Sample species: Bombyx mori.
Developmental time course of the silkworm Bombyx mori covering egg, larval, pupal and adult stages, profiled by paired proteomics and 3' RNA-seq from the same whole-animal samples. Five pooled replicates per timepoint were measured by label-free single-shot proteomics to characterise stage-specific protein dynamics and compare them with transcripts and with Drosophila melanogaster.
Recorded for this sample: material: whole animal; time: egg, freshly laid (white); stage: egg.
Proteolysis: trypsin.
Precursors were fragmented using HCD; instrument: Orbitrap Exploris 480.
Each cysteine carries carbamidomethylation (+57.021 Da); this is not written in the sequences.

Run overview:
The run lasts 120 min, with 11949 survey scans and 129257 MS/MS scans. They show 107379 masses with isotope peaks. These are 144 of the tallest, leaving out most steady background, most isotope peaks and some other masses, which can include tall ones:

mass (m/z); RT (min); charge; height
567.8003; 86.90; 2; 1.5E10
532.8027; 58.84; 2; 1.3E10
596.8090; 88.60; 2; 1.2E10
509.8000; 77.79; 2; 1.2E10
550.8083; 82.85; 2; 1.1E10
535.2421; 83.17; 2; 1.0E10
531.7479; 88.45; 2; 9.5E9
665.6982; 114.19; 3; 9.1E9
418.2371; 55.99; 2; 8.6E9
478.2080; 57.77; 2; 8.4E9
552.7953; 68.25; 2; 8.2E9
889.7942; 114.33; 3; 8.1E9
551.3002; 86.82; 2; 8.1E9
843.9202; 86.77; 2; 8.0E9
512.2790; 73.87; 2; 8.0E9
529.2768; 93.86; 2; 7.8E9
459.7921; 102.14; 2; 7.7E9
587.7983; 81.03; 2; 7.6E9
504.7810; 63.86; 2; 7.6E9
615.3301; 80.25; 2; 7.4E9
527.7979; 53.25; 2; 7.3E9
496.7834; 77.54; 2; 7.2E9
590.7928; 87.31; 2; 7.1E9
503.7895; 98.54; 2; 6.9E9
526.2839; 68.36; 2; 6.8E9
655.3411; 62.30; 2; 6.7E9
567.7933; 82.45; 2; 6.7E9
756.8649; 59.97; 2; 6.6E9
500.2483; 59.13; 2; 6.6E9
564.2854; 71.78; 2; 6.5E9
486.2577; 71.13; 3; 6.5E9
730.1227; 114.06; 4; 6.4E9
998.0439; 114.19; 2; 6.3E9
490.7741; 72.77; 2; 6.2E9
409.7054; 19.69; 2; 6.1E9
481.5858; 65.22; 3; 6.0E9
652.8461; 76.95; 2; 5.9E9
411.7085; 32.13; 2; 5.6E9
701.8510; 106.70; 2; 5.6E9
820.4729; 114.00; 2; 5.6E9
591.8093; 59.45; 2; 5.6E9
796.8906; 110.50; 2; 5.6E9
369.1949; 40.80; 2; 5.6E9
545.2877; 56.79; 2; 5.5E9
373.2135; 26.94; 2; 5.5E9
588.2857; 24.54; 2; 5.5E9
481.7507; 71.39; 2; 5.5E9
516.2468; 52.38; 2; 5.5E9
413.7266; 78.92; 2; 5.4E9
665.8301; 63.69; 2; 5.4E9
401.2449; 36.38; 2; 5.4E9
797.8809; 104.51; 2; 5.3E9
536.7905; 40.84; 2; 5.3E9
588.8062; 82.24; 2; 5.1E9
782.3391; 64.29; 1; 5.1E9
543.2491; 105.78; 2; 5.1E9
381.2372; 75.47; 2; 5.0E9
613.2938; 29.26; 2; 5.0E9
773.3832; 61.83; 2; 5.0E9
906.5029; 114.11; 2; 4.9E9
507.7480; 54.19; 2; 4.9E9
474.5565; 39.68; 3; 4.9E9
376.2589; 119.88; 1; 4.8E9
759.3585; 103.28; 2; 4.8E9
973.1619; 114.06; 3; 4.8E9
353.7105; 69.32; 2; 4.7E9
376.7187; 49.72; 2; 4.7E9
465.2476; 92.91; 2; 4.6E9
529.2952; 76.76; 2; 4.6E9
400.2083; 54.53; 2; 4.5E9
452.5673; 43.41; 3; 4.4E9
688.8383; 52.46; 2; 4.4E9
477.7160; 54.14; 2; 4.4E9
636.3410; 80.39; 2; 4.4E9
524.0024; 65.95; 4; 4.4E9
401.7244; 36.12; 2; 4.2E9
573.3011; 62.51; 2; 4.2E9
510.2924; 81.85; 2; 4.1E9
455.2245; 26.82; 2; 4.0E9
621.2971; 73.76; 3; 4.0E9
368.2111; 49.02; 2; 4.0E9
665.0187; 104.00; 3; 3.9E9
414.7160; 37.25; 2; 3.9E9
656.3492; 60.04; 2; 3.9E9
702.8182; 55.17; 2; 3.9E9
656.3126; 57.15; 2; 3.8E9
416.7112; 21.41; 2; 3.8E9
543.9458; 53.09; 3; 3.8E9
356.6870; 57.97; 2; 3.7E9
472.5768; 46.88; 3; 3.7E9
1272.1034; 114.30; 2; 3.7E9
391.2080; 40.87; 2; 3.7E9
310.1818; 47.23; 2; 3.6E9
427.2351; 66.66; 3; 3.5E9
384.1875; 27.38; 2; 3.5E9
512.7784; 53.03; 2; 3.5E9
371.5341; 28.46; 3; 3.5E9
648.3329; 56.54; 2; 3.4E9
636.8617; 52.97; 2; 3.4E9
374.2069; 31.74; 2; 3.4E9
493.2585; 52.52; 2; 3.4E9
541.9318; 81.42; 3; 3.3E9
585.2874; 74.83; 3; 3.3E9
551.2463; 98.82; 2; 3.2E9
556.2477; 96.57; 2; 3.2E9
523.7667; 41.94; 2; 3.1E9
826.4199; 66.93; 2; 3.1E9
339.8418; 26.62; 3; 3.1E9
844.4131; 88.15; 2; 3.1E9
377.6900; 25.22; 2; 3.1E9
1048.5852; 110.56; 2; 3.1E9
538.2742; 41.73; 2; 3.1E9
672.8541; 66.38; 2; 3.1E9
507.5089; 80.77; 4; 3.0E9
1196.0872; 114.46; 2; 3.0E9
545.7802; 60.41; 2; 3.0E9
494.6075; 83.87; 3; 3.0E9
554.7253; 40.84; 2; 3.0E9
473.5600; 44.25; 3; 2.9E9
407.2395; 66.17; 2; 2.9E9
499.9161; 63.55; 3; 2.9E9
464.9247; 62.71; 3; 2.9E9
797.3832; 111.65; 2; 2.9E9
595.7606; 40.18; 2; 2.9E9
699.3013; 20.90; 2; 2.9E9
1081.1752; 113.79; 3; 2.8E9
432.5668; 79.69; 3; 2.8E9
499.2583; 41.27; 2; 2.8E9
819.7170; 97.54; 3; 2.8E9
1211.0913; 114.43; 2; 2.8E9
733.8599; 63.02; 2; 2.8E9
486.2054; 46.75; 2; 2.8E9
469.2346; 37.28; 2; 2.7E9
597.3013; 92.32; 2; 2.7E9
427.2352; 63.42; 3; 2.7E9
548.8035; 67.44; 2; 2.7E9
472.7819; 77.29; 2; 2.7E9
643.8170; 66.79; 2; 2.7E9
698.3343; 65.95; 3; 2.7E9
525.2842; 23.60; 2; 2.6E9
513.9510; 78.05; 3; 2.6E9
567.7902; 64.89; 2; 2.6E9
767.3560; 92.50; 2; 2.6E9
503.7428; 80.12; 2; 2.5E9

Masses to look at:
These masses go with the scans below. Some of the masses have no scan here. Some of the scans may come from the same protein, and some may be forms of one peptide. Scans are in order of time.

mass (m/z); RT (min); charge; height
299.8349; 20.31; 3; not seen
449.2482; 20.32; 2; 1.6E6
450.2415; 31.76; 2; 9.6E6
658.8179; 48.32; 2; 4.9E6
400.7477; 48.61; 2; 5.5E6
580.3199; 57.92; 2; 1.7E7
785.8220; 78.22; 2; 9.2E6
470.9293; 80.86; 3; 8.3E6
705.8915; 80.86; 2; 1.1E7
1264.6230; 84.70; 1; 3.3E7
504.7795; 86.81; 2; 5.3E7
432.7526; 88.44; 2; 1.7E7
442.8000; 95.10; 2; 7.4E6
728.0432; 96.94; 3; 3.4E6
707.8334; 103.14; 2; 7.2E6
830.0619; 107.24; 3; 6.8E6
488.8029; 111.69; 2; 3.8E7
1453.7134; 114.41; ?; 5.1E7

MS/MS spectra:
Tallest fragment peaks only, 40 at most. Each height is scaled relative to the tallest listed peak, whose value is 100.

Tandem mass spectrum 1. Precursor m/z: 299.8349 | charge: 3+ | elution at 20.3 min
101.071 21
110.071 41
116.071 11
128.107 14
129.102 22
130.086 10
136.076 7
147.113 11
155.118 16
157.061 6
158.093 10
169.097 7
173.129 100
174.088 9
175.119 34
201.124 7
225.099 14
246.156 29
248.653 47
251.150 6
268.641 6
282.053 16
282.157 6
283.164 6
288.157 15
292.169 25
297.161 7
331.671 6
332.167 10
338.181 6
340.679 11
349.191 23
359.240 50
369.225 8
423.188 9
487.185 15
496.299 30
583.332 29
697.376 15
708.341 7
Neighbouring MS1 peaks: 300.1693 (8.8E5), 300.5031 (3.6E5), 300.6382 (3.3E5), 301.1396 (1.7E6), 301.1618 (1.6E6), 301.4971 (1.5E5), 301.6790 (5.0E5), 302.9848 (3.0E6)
Identified fragments: 173.13 -> a2, 359.24 -> y3, 248.65 -> y4^2, 110.07 -> H immonium, 175.12 -> y1, 496.30 -> y4, 583.33 -> y5, 246.16 -> y2, 292.17 -> y5^2, 349.19 -> y6^2, 697.38 -> y6, 225.10 -> internal SH, 340.68 -> y6-17^2, 158.09 -> y1-17, 201.12 -> b2, 283.16 -> y5-18^2, 251.15 -> internal HL, 338.18 -> internal SHL
Putative IDs:
- TVNSHLAR (confident, 99%)
Source protein: RNase H type-1 domain-containing protein (A0A8R2QTS7)

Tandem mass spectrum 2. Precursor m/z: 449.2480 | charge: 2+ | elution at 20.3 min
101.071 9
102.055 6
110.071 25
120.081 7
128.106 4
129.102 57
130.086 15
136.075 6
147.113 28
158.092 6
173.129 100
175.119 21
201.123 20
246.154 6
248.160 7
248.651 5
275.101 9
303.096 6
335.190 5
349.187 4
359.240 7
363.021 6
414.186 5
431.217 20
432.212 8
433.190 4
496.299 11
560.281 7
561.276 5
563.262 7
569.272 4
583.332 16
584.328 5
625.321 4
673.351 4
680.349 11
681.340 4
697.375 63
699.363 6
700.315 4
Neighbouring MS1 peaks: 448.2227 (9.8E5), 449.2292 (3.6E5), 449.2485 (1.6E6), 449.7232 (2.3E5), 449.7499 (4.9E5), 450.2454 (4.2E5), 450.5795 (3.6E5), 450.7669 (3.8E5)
Same neutral mass as scan 1, at another charge and at about the same time. The peaks in common include that scan's y1, y2, y3, y4, y4^2, y5, y6 and y6^2.
Identified fragments: 173.13 -> a2, 697.38 -> y6, 110.07 -> H immonium, 175.12 -> y1, 201.12 -> b2, 583.33 -> y5, 496.30 -> y4, 680.35 -> y6-17, 359.24 -> y3, 246.15 -> y2, 158.09 -> y1-17, 248.65 -> y4^2, 349.19 -> y6^2
Putative IDs:
- TVNSHLAR (confident, 99%)
Source protein: RNase H type-1 domain-containing protein (A0A8R2QTS7)

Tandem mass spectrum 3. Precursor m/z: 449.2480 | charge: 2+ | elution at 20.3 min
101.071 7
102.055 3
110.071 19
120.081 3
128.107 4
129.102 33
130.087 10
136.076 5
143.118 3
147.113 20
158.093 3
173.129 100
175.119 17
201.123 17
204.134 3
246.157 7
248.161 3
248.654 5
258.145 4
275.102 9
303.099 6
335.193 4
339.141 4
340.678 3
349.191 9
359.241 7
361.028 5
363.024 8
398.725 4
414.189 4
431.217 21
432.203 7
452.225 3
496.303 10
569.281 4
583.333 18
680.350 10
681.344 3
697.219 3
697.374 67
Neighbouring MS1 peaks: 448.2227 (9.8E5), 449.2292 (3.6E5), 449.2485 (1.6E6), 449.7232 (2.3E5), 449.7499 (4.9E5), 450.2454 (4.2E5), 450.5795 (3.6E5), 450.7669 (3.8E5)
The same precursor as scan 2 and at about the same time. Shared peaks include scan 2's y1, y2, y3, y4, y4^2, y5, y6 and y6^2.
Identified fragments: 173.13 -> a2, 697.37 -> y6, 110.07 -> H immonium, 583.33 -> y5, 175.12 -> y1, 201.12 -> b2, 680.35 -> y6-17, 496.30 -> y4, 349.19 -> y6^2, 359.24 -> y3, 246.16 -> y2, 248.65 -> y4^2, 398.73 -> y7^2, 339.14 -> internal NSH, 340.68 -> y6-17^2, 158.09 -> y1-17, 452.23 -> internal NSHL
Putative IDs:
- TVNSHLAR (confident, 99%)
Source protein: RNase H type-1 domain-containing protein (A0A8R2QTS7)

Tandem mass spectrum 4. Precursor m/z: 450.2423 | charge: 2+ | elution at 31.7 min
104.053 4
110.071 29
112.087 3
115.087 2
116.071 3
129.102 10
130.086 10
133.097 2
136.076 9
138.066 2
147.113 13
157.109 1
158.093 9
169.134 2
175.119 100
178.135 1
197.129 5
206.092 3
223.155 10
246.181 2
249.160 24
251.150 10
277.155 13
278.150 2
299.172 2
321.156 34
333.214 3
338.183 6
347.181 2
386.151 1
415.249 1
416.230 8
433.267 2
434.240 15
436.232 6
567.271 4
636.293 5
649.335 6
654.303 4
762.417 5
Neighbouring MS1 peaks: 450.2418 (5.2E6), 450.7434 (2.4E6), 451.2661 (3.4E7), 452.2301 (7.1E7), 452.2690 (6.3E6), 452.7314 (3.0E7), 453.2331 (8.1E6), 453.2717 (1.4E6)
Identified fragments: 110.07 -> H immonium, 147.11 -> y1, 223.16 -> a2, 129.10 -> y1-18, 130.09 -> y1-17, 251.15 -> b2, 436.23 -> b4, 649.34 -> y6, 636.29 -> b6-18, 762.42 -> y7, 654.30 -> b6, 104.05 -> M immonium, 567.27 -> b5, 333.21 -> y3, 246.18 -> y2, 347.18 -> b3-18, 299.17 -> internal LNA
Putative IDs:
- HLNAMSVK (confident, 99%)
Source protein: RNase H type-1 domain-containing protein (A0A8R2QTS7)

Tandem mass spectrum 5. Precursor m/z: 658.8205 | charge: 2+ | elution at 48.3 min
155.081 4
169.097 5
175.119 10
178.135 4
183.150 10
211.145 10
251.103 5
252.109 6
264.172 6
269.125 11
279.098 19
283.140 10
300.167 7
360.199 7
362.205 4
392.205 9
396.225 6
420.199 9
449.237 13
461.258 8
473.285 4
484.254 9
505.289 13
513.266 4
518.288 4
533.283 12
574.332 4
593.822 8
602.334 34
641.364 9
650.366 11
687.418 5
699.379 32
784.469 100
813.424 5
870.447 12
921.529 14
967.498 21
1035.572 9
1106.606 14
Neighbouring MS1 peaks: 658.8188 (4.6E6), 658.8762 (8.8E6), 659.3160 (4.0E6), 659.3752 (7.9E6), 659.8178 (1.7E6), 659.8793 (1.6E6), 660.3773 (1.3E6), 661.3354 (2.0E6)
Identified fragments: 602.33 -> y5, 699.38 -> y6, 967.50 -> y9, 279.10 -> b2, 870.45 -> y8, 269.13 -> internal PGN, 175.12 -> y1, 484.25 -> y9^2, 360.20 -> y3, 251.10 -> a2, 813.42 -> y7, 473.29 -> y4
Putative IDs:
- YDAPGNPELANR (probable, 90%)
Source protein: Extradiol ring-cleavage dioxygenase class III enzyme subunit B domain-containing protein (A0A8R2C643)
Further peaks fit a co-eluting peptide: LPANHPLLTGQR [z=2] - 211.15 -> b2, 396.23 -> b4, 533.28 -> b5, 574.33 -> y5, 687.42 -> y6, 784.47 -> y7, 921.53 -> y8, 1035.57 -> y9, 1106.61 -> y10

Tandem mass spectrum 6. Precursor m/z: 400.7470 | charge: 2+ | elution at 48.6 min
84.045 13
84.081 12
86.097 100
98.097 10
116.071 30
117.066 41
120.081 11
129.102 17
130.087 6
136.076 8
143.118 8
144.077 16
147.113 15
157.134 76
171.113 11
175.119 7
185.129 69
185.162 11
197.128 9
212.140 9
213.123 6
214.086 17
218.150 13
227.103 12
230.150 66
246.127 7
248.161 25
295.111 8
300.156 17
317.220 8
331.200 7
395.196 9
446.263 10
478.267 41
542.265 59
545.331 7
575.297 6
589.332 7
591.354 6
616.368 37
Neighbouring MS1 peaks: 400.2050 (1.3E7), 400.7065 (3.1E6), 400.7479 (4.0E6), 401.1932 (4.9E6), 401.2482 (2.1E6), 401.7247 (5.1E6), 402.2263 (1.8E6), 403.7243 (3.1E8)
Identified fragments: 86.10 -> L/I immonium, 157.13 -> a2, 185.13 -> b2, 616.37 -> y6, 300.16 -> internal AVE, 129.10 -> y1-18, 147.11 -> y1, 84.05 -> E-18 immonium, 218.15 -> y2, 84.08 -> K-17 immonium, 171.11 -> internal AV, 446.26 -> y4, 143.12 -> internal AV-28, 317.22 -> y3, 545.33 -> y5, 130.09 -> y1-17
Putative IDs:
- AIAVEVAK (confident, 99%)
Source protein: Sepiapterin reductase (Spr, C0STP8)

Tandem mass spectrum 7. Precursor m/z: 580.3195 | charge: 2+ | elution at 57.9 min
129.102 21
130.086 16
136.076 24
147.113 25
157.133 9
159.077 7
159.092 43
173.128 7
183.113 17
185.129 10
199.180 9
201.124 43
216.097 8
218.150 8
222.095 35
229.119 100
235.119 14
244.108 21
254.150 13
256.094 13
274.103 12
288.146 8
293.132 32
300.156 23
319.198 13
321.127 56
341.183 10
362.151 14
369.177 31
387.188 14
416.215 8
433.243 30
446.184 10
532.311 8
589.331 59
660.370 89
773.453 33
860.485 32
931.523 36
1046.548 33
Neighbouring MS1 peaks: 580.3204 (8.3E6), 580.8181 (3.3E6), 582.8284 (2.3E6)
Identified fragments: 229.12 -> b2, 660.37 -> y7, 589.33 -> y6, 201.12 -> a2, 931.52 -> y10, 773.45 -> y8, 1046.55 -> y11, 860.49 -> y9, 369.18 -> b4-18, 433.24 -> y4, 147.11 -> y1, 300.16 -> b3, 129.10 -> y1-18, 130.09 -> y1-17, 387.19 -> b4, 319.20 -> y3, 256.09 -> internal DAS-18, 274.10 -> internal DAS, 185.13 -> internal LA, 157.13 -> internal LA-28, 218.15 -> y2, 416.22 -> y4-17, 216.10 -> internal NT, 532.31 -> y5, 159.08 -> internal AS
Putative IDs:
- IDASLAGVNTAK (confident, 99%)
Source protein: RNase H type-1 domain-containing protein (A0A8R2QTS7)

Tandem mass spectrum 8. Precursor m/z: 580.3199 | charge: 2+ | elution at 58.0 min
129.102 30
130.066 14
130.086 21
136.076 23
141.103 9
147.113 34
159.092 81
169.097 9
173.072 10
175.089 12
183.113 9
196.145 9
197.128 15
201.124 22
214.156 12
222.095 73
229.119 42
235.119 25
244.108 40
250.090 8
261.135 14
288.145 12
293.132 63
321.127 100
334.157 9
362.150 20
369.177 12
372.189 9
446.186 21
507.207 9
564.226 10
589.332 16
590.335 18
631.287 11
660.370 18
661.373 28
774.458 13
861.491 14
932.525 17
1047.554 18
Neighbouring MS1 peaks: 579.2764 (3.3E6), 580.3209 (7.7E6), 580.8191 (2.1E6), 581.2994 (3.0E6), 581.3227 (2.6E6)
Same precursor as scan 7 and at about the same time. Recurring here: scan 7's b2, y1, y6 and y7.
Identified fragments: 229.12 -> b2, 147.11 -> y1, 129.10 -> y1-18, 201.12 -> a2, 130.09 -> y1-17, 660.37 -> y7, 589.33 -> y6, 369.18 -> b4-18
Putative IDs:
- IDASLAGVNTAK (probable, 90%)
Source protein: RNase H type-1 domain-containing protein (A0A8R2QTS7)

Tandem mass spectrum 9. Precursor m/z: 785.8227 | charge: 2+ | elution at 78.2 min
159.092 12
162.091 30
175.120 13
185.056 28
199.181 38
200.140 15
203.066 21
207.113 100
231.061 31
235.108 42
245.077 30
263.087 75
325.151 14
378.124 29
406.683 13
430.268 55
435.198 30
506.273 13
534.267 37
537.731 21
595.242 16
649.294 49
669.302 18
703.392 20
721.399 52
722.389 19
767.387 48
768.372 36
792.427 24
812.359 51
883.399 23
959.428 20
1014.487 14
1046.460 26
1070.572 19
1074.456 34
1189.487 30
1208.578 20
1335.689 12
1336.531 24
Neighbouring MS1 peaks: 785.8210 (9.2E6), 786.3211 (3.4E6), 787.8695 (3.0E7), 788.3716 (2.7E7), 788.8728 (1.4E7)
Identified fragments: 207.11 -> a2, 263.09 -> y2, 649.29 -> internal PAEHVD, 235.11 -> b2, 534.27 -> internal PAEHV, 768.37 -> b7, 435.20 -> internal PAEH, 245.08 -> y2-18, 1046.46 -> b9, 1336.53 -> y11, 883.40 -> b8, 669.30 -> b6
Putative IDs:
- FSPAEHVDYFDDE (confident, 99%)
Source protein: Sepiapterin reductase (Spr, C0STP8)

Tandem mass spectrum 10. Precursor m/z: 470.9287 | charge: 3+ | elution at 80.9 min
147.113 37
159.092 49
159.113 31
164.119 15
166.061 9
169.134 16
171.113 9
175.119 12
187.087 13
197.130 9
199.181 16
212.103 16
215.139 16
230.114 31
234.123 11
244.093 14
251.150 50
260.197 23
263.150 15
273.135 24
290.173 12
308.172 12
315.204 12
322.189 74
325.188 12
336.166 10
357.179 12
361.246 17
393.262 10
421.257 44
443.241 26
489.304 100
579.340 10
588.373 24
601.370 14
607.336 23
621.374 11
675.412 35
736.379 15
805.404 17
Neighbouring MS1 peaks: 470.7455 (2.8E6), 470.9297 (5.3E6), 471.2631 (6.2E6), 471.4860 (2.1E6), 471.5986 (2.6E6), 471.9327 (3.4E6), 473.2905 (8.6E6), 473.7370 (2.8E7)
Identified fragments: 489.30 -> y5, 322.19 -> b3, 251.15 -> b2, 159.09 -> W immonium, 421.26 -> b4, 147.11 -> y1, 675.41 -> y7, 230.11 -> internal GAT, 588.37 -> y6, 260.20 -> y2, 607.34 -> b5, 361.25 -> y3, 805.40 -> b7-18, 212.10 -> internal GAT-18, 215.14 -> internal TL, 736.38 -> b6, 308.17 -> internal HAV, 393.26 -> a4, 579.34 -> a5, 171.11 -> internal AV, 197.13 -> internal TL-18
Putative IDs:
- LHAVWESVGATLK (confident, 99%)
Source protein: RNase H type-1 domain-containing protein (A0A8R2QTS7)

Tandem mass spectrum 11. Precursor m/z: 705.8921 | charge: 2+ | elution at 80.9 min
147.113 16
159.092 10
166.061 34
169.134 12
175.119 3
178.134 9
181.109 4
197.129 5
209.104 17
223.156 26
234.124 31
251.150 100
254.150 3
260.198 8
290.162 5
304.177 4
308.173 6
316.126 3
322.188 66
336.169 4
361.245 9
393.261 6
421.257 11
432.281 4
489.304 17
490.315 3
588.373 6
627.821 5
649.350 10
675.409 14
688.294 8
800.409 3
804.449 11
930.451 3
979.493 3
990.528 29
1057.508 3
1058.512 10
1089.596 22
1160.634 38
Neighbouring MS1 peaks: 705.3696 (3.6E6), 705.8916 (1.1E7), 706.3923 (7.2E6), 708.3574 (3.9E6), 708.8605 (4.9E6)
The same neutral mass as scan 10, at another charge and at about the same time. Shared peaks include that scan's b3, b4, y1, y2, y3, y5, y6 and y7.
Identified fragments: 251.15 -> b2, 322.19 -> b3, 1160.63 -> y11, 990.53 -> y9, 223.16 -> a2, 1089.60 -> y10, 489.30 -> y5, 209.10 -> internal HA, 147.11 -> y1, 675.41 -> y7, 804.45 -> y8, 421.26 -> b4, 159.09 -> W immonium, 649.35 -> y12^2, 361.25 -> y3, 260.20 -> y2, 393.26 -> a4, 588.37 -> y6, 308.17 -> internal HAV, 432.28 -> y4, 304.18 -> b3-18, 181.11 -> internal HA-28, 979.49 -> b9
Putative IDs:
- LHAVWESVGATLK (confident, 99%)
Source protein: RNase H type-1 domain-containing protein (A0A8R2QTS7)

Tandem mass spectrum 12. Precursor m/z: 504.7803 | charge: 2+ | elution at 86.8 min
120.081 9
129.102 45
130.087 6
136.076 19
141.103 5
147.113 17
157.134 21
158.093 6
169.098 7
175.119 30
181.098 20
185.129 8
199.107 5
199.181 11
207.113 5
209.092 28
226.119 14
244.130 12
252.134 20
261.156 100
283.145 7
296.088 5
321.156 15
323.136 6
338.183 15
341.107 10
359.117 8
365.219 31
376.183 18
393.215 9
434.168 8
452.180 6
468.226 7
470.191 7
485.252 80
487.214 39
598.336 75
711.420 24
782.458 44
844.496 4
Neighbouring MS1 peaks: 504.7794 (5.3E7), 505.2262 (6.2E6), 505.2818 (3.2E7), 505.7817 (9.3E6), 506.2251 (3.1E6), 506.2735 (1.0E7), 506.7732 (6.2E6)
Identified fragments: 485.25 -> y3, 598.34 -> y4, 782.46 -> y6, 175.12 -> y1, 209.09 -> b2-18, 711.42 -> y5, 157.13 -> internal AL-28, 136.08 -> Y immonium, 321.16 -> y2-17, 338.18 -> y2, 120.08 -> F immonium, 393.22 -> b4-18, 185.13 -> internal AL, 169.10 -> internal PA, 468.23 -> y3-17, 158.09 -> y1-17, 199.11 -> a2, 141.10 -> internal PA-28
Putative IDs:
- EPALIFYR (confident, 99%)
Source protein: RNase H type-1 domain-containing protein (A0A8R2QTS7)

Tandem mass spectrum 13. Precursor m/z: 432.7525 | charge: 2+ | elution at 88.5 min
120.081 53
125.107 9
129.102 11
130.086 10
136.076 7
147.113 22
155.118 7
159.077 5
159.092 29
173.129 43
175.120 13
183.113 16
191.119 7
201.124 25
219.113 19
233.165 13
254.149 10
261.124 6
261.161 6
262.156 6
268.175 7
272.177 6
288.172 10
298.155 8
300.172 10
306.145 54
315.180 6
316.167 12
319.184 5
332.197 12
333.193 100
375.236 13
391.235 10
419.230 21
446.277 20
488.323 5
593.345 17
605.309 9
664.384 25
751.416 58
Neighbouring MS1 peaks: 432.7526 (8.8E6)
Identified fragments: 333.19 -> y2, 751.42 -> y6, 306.15 -> internal SAF, 120.08 -> F immonium, 173.13 -> a2, 159.09 -> W immonium, 664.38 -> y5, 201.12 -> b2, 147.11 -> y1, 419.23 -> b4, 446.28 -> y3, 219.11 -> internal AF, 593.35 -> y4, 183.11 -> b2-18, 233.17 -> internal FI-28, 332.20 -> internal AFI, 316.17 -> y2-17, 129.10 -> y1-18, 130.09 -> y1-17, 300.17 -> internal IW, 391.24 -> a4, 254.15 -> b3-18, 191.12 -> internal AF-28, 315.18 -> y2-18, 272.18 -> internal IW-28, 261.16 -> internal FI, 159.08 -> internal SA
Putative IDs:
- LSAFIWK (confident, 99%)
Source protein: Extradiol ring-cleavage dioxygenase class III enzyme subunit B domain-containing protein (A0A8R2C643)

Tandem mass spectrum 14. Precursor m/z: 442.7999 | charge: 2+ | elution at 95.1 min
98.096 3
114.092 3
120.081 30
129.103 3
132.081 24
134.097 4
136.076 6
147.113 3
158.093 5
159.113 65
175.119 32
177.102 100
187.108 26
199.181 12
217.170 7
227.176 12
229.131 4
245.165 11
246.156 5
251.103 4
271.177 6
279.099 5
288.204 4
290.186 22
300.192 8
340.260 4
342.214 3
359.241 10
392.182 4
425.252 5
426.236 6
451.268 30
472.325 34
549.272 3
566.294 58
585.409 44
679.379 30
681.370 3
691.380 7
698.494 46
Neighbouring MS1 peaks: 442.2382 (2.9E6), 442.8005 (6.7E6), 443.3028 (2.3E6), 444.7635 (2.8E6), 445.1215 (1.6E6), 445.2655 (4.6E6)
Identified fragments: 159.11 -> a2, 698.49 -> y6, 585.41 -> y5, 472.33 -> y4, 175.12 -> y1, 187.11 -> b2, 199.18 -> internal IL-28, 227.18 -> internal IL, 359.24 -> y3, 300.19 -> b3, 158.09 -> y1-17, 246.16 -> y2, 340.26 -> internal ILL, 229.13 -> y2-17, 342.21 -> y3-17
Putative IDs:
- SVILLLAR (confident, 99%)
Source protein: Sepiapterin reductase (Spr, C0STP8)

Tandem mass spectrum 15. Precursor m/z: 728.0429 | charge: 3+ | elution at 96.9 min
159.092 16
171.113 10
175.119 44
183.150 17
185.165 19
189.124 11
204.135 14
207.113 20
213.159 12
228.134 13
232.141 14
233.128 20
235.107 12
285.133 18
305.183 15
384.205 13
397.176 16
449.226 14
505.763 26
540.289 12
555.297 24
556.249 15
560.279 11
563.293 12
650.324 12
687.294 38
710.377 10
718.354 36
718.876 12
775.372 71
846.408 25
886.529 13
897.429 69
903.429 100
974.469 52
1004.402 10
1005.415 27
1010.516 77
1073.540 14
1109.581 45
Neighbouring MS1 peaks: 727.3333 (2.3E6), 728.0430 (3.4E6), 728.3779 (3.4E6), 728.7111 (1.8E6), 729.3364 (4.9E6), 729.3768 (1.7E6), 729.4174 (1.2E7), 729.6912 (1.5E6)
Identified fragments: 903.43 -> y10, 1010.52 -> b9, 775.37 -> y8, 897.43 -> b8, 974.47 -> y11, 1109.58 -> b10, 175.12 -> y1, 687.29 -> b6, 718.35 -> y7, 505.76 -> b9^2, 846.41 -> y9, 555.30 -> b10^2, 185.17 -> internal IV-28, 285.13 -> internal HF, 556.25 -> b5, 449.23 -> b8^2, 1073.54 -> y12, 228.13 -> internal VAG, 213.16 -> internal IV, 560.28 -> y5, 171.11 -> internal VA
Putative IDs:
- AAEHFMPLIVVAGAGGTAQGER (confident, 99%)
Source protein: Extradiol ring-cleavage dioxygenase class III enzyme subunit B domain-containing protein (A0A8R2C643)

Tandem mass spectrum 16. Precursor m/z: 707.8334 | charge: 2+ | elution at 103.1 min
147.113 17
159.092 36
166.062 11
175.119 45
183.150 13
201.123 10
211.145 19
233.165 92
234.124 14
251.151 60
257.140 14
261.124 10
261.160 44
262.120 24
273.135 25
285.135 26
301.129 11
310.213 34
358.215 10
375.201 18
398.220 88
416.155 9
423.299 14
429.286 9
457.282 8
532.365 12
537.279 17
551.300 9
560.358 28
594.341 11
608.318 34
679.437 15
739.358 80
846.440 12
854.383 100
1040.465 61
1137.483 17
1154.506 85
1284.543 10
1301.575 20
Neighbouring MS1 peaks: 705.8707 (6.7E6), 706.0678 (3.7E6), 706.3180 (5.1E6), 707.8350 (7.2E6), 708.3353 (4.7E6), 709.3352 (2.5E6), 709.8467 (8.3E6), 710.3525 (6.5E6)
Identified fragments: 854.38 -> y7, 233.17 -> a2, 1154.51 -> y9, 739.36 -> y6, 1040.47 -> y8, 175.12 -> y1, 261.16 -> b2, 159.09 -> W immonium, 608.32 -> y5, 273.14 -> internal NW-28, 262.12 -> internal FN, 1301.58 -> y10, 375.20 -> b3, 537.28 -> y4, 1137.48 -> y9-17, 234.12 -> internal FN-28, 301.13 -> internal NW, 1284.54 -> y10-17, 416.16 -> internal NWD
Putative IDs:
- IFNWDMANTFR (confident, 99%)
Source protein: Extradiol ring-cleavage dioxygenase class III enzyme subunit B domain-containing protein (A0A8R2C643)

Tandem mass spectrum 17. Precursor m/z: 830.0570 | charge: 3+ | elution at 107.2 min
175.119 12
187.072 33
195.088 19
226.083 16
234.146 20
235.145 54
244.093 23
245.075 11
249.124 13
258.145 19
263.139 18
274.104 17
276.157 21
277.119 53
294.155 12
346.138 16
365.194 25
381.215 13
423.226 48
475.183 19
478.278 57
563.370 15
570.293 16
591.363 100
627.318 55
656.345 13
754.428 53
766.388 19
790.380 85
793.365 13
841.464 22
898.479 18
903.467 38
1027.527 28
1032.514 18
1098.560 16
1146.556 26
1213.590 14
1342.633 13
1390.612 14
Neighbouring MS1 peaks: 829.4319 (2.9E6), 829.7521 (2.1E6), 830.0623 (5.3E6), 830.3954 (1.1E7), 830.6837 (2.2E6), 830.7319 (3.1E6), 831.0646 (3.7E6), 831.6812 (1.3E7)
Identified fragments: 591.36 -> b6, 790.38 -> y6, 478.28 -> b5, 627.32 -> y5, 754.43 -> b7, 277.12 -> internal FE, 423.23 -> y3, 903.47 -> y7, 187.07 -> internal GE, 1027.53 -> b10, 1146.56 -> y9, 365.19 -> b4, 244.09 -> internal EN, 841.46 -> b8, 276.16 -> y2, 195.09 -> b2, 258.15 -> y2-18, 1032.51 -> y8, 898.48 -> b9, 274.10 -> internal SGE, 1098.56 -> b11, 570.29 -> y4, 226.08 -> internal EN-18, 563.37 -> a6, 1213.59 -> b12, 1390.61 -> y11, 793.37 -> b15^2, 249.12 -> internal FE-28, 1342.63 -> b13, 294.16 -> b3
Putative IDs:
- HGVALLYSGEADENEIYGFFEK (confident, 99%)
Source protein: RNase H type-1 domain-containing protein (A0A8R2QTS7)

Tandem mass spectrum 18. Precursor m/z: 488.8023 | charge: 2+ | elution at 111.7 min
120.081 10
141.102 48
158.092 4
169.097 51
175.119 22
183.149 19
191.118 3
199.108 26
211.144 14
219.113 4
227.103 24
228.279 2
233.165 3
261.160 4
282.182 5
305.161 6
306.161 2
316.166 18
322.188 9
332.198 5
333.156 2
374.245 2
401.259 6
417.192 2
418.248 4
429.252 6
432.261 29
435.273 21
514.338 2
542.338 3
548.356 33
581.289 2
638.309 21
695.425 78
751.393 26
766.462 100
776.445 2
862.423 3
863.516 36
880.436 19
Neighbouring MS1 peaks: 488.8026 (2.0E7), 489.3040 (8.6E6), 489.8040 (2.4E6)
Identified fragments: 766.46 -> y6, 695.43 -> y5, 169.10 -> internal PA, 141.10 -> internal PA-28, 863.52 -> y7, 548.36 -> y4, 432.26 -> y7^2, 175.12 -> y1, 435.27 -> y3, 183.15 -> a2, 316.17 -> internal PAF, 211.14 -> b2, 120.08 -> F immonium, 322.19 -> y2, 429.25 -> b4, 305.16 -> y2-17, 401.26 -> a4, 282.18 -> b3, 332.20 -> internal AFL, 158.09 -> y1-17, 418.25 -> y3-17, 261.16 -> internal FL, 219.11 -> internal AF, 542.34 -> b5, 191.12 -> internal AF-28, 233.17 -> internal FL-28, 514.34 -> a5, 374.25 -> internal FLL
Putative IDs:
- LPAFLLFR (confident, 99%)
Source protein: RNase H type-1 domain-containing protein (A0A8R2QTS7)

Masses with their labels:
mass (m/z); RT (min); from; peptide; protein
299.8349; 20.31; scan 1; TVNSHLAR; RNase H type-1 domain-containing protein (A0A8R2QTS7)
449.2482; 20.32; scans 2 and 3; TVNSHLAR; RNase H type-1 domain-containing protein (A0A8R2QTS7)
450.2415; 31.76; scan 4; HLNAMSVK; RNase H type-1 domain-containing protein (A0A8R2QTS7)
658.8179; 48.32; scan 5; YDAPGNPELANR; Extradiol ring-cleavage dioxygenase class III enzyme subunit B domain-containing protein (A0A8R2C643)
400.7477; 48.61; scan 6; AIAVEVAK; Spr
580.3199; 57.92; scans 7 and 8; IDASLAGVNTAK; RNase H type-1 domain-containing protein (A0A8R2QTS7)
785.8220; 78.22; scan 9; FSPAEHVDYFDDE; Spr
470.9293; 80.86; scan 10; LHAVWESVGATLK; RNase H type-1 domain-containing protein (A0A8R2QTS7)
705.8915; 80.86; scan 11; LHAVWESVGATLK; RNase H type-1 domain-containing protein (A0A8R2QTS7)
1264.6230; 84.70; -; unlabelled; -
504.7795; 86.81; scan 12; EPALIFYR; RNase H type-1 domain-containing protein (A0A8R2QTS7)
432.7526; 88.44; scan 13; LSAFIWK; Extradiol ring-cleavage dioxygenase class III enzyme subunit B domain-containing protein (A0A8R2C643)
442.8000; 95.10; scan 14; SVILLLAR; Spr
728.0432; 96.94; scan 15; AAEHFMPLIVVAGAGGTAQGER; Extradiol ring-cleavage dioxygenase class III enzyme subunit B domain-containing protein (A0A8R2C643)
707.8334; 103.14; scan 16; IFNWDMANTFR; Extradiol ring-cleavage dioxygenase class III enzyme subunit B domain-containing protein (A0A8R2C643)
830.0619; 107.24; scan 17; HGVALLYSGEADENEIYGFFEK; RNase H type-1 domain-containing protein (A0A8R2QTS7)
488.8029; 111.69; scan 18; LPAFLLFR; RNase H type-1 domain-containing protein (A0A8R2QTS7)
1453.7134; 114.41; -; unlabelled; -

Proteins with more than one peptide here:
- Scans 1, 2, 3, 4, 7, 8, 10, 11, 12, 17 and 18: 7 peptides of RNase H type-1 domain-containing protein (A0A8R2QTS7). These scans cover residues 525-540, 547-576, 620-632, 640-651 and 658-665 of its 771 residues.
- Scans 5, 13, 15 and 16: 4 peptides of Extradiol ring-cleavage dioxygenase class III enzyme subunit B domain-containing protein (A0A8R2C643). These scans cover residues 122-133 and 267-306 of its 308 residues.
- Scans 6, 9 and 14: 3 peptides of Sepiapterin reductase (Spr, C0STP8). These scans cover residues 27-34, 40-47 and 263-275 of its 275 residues.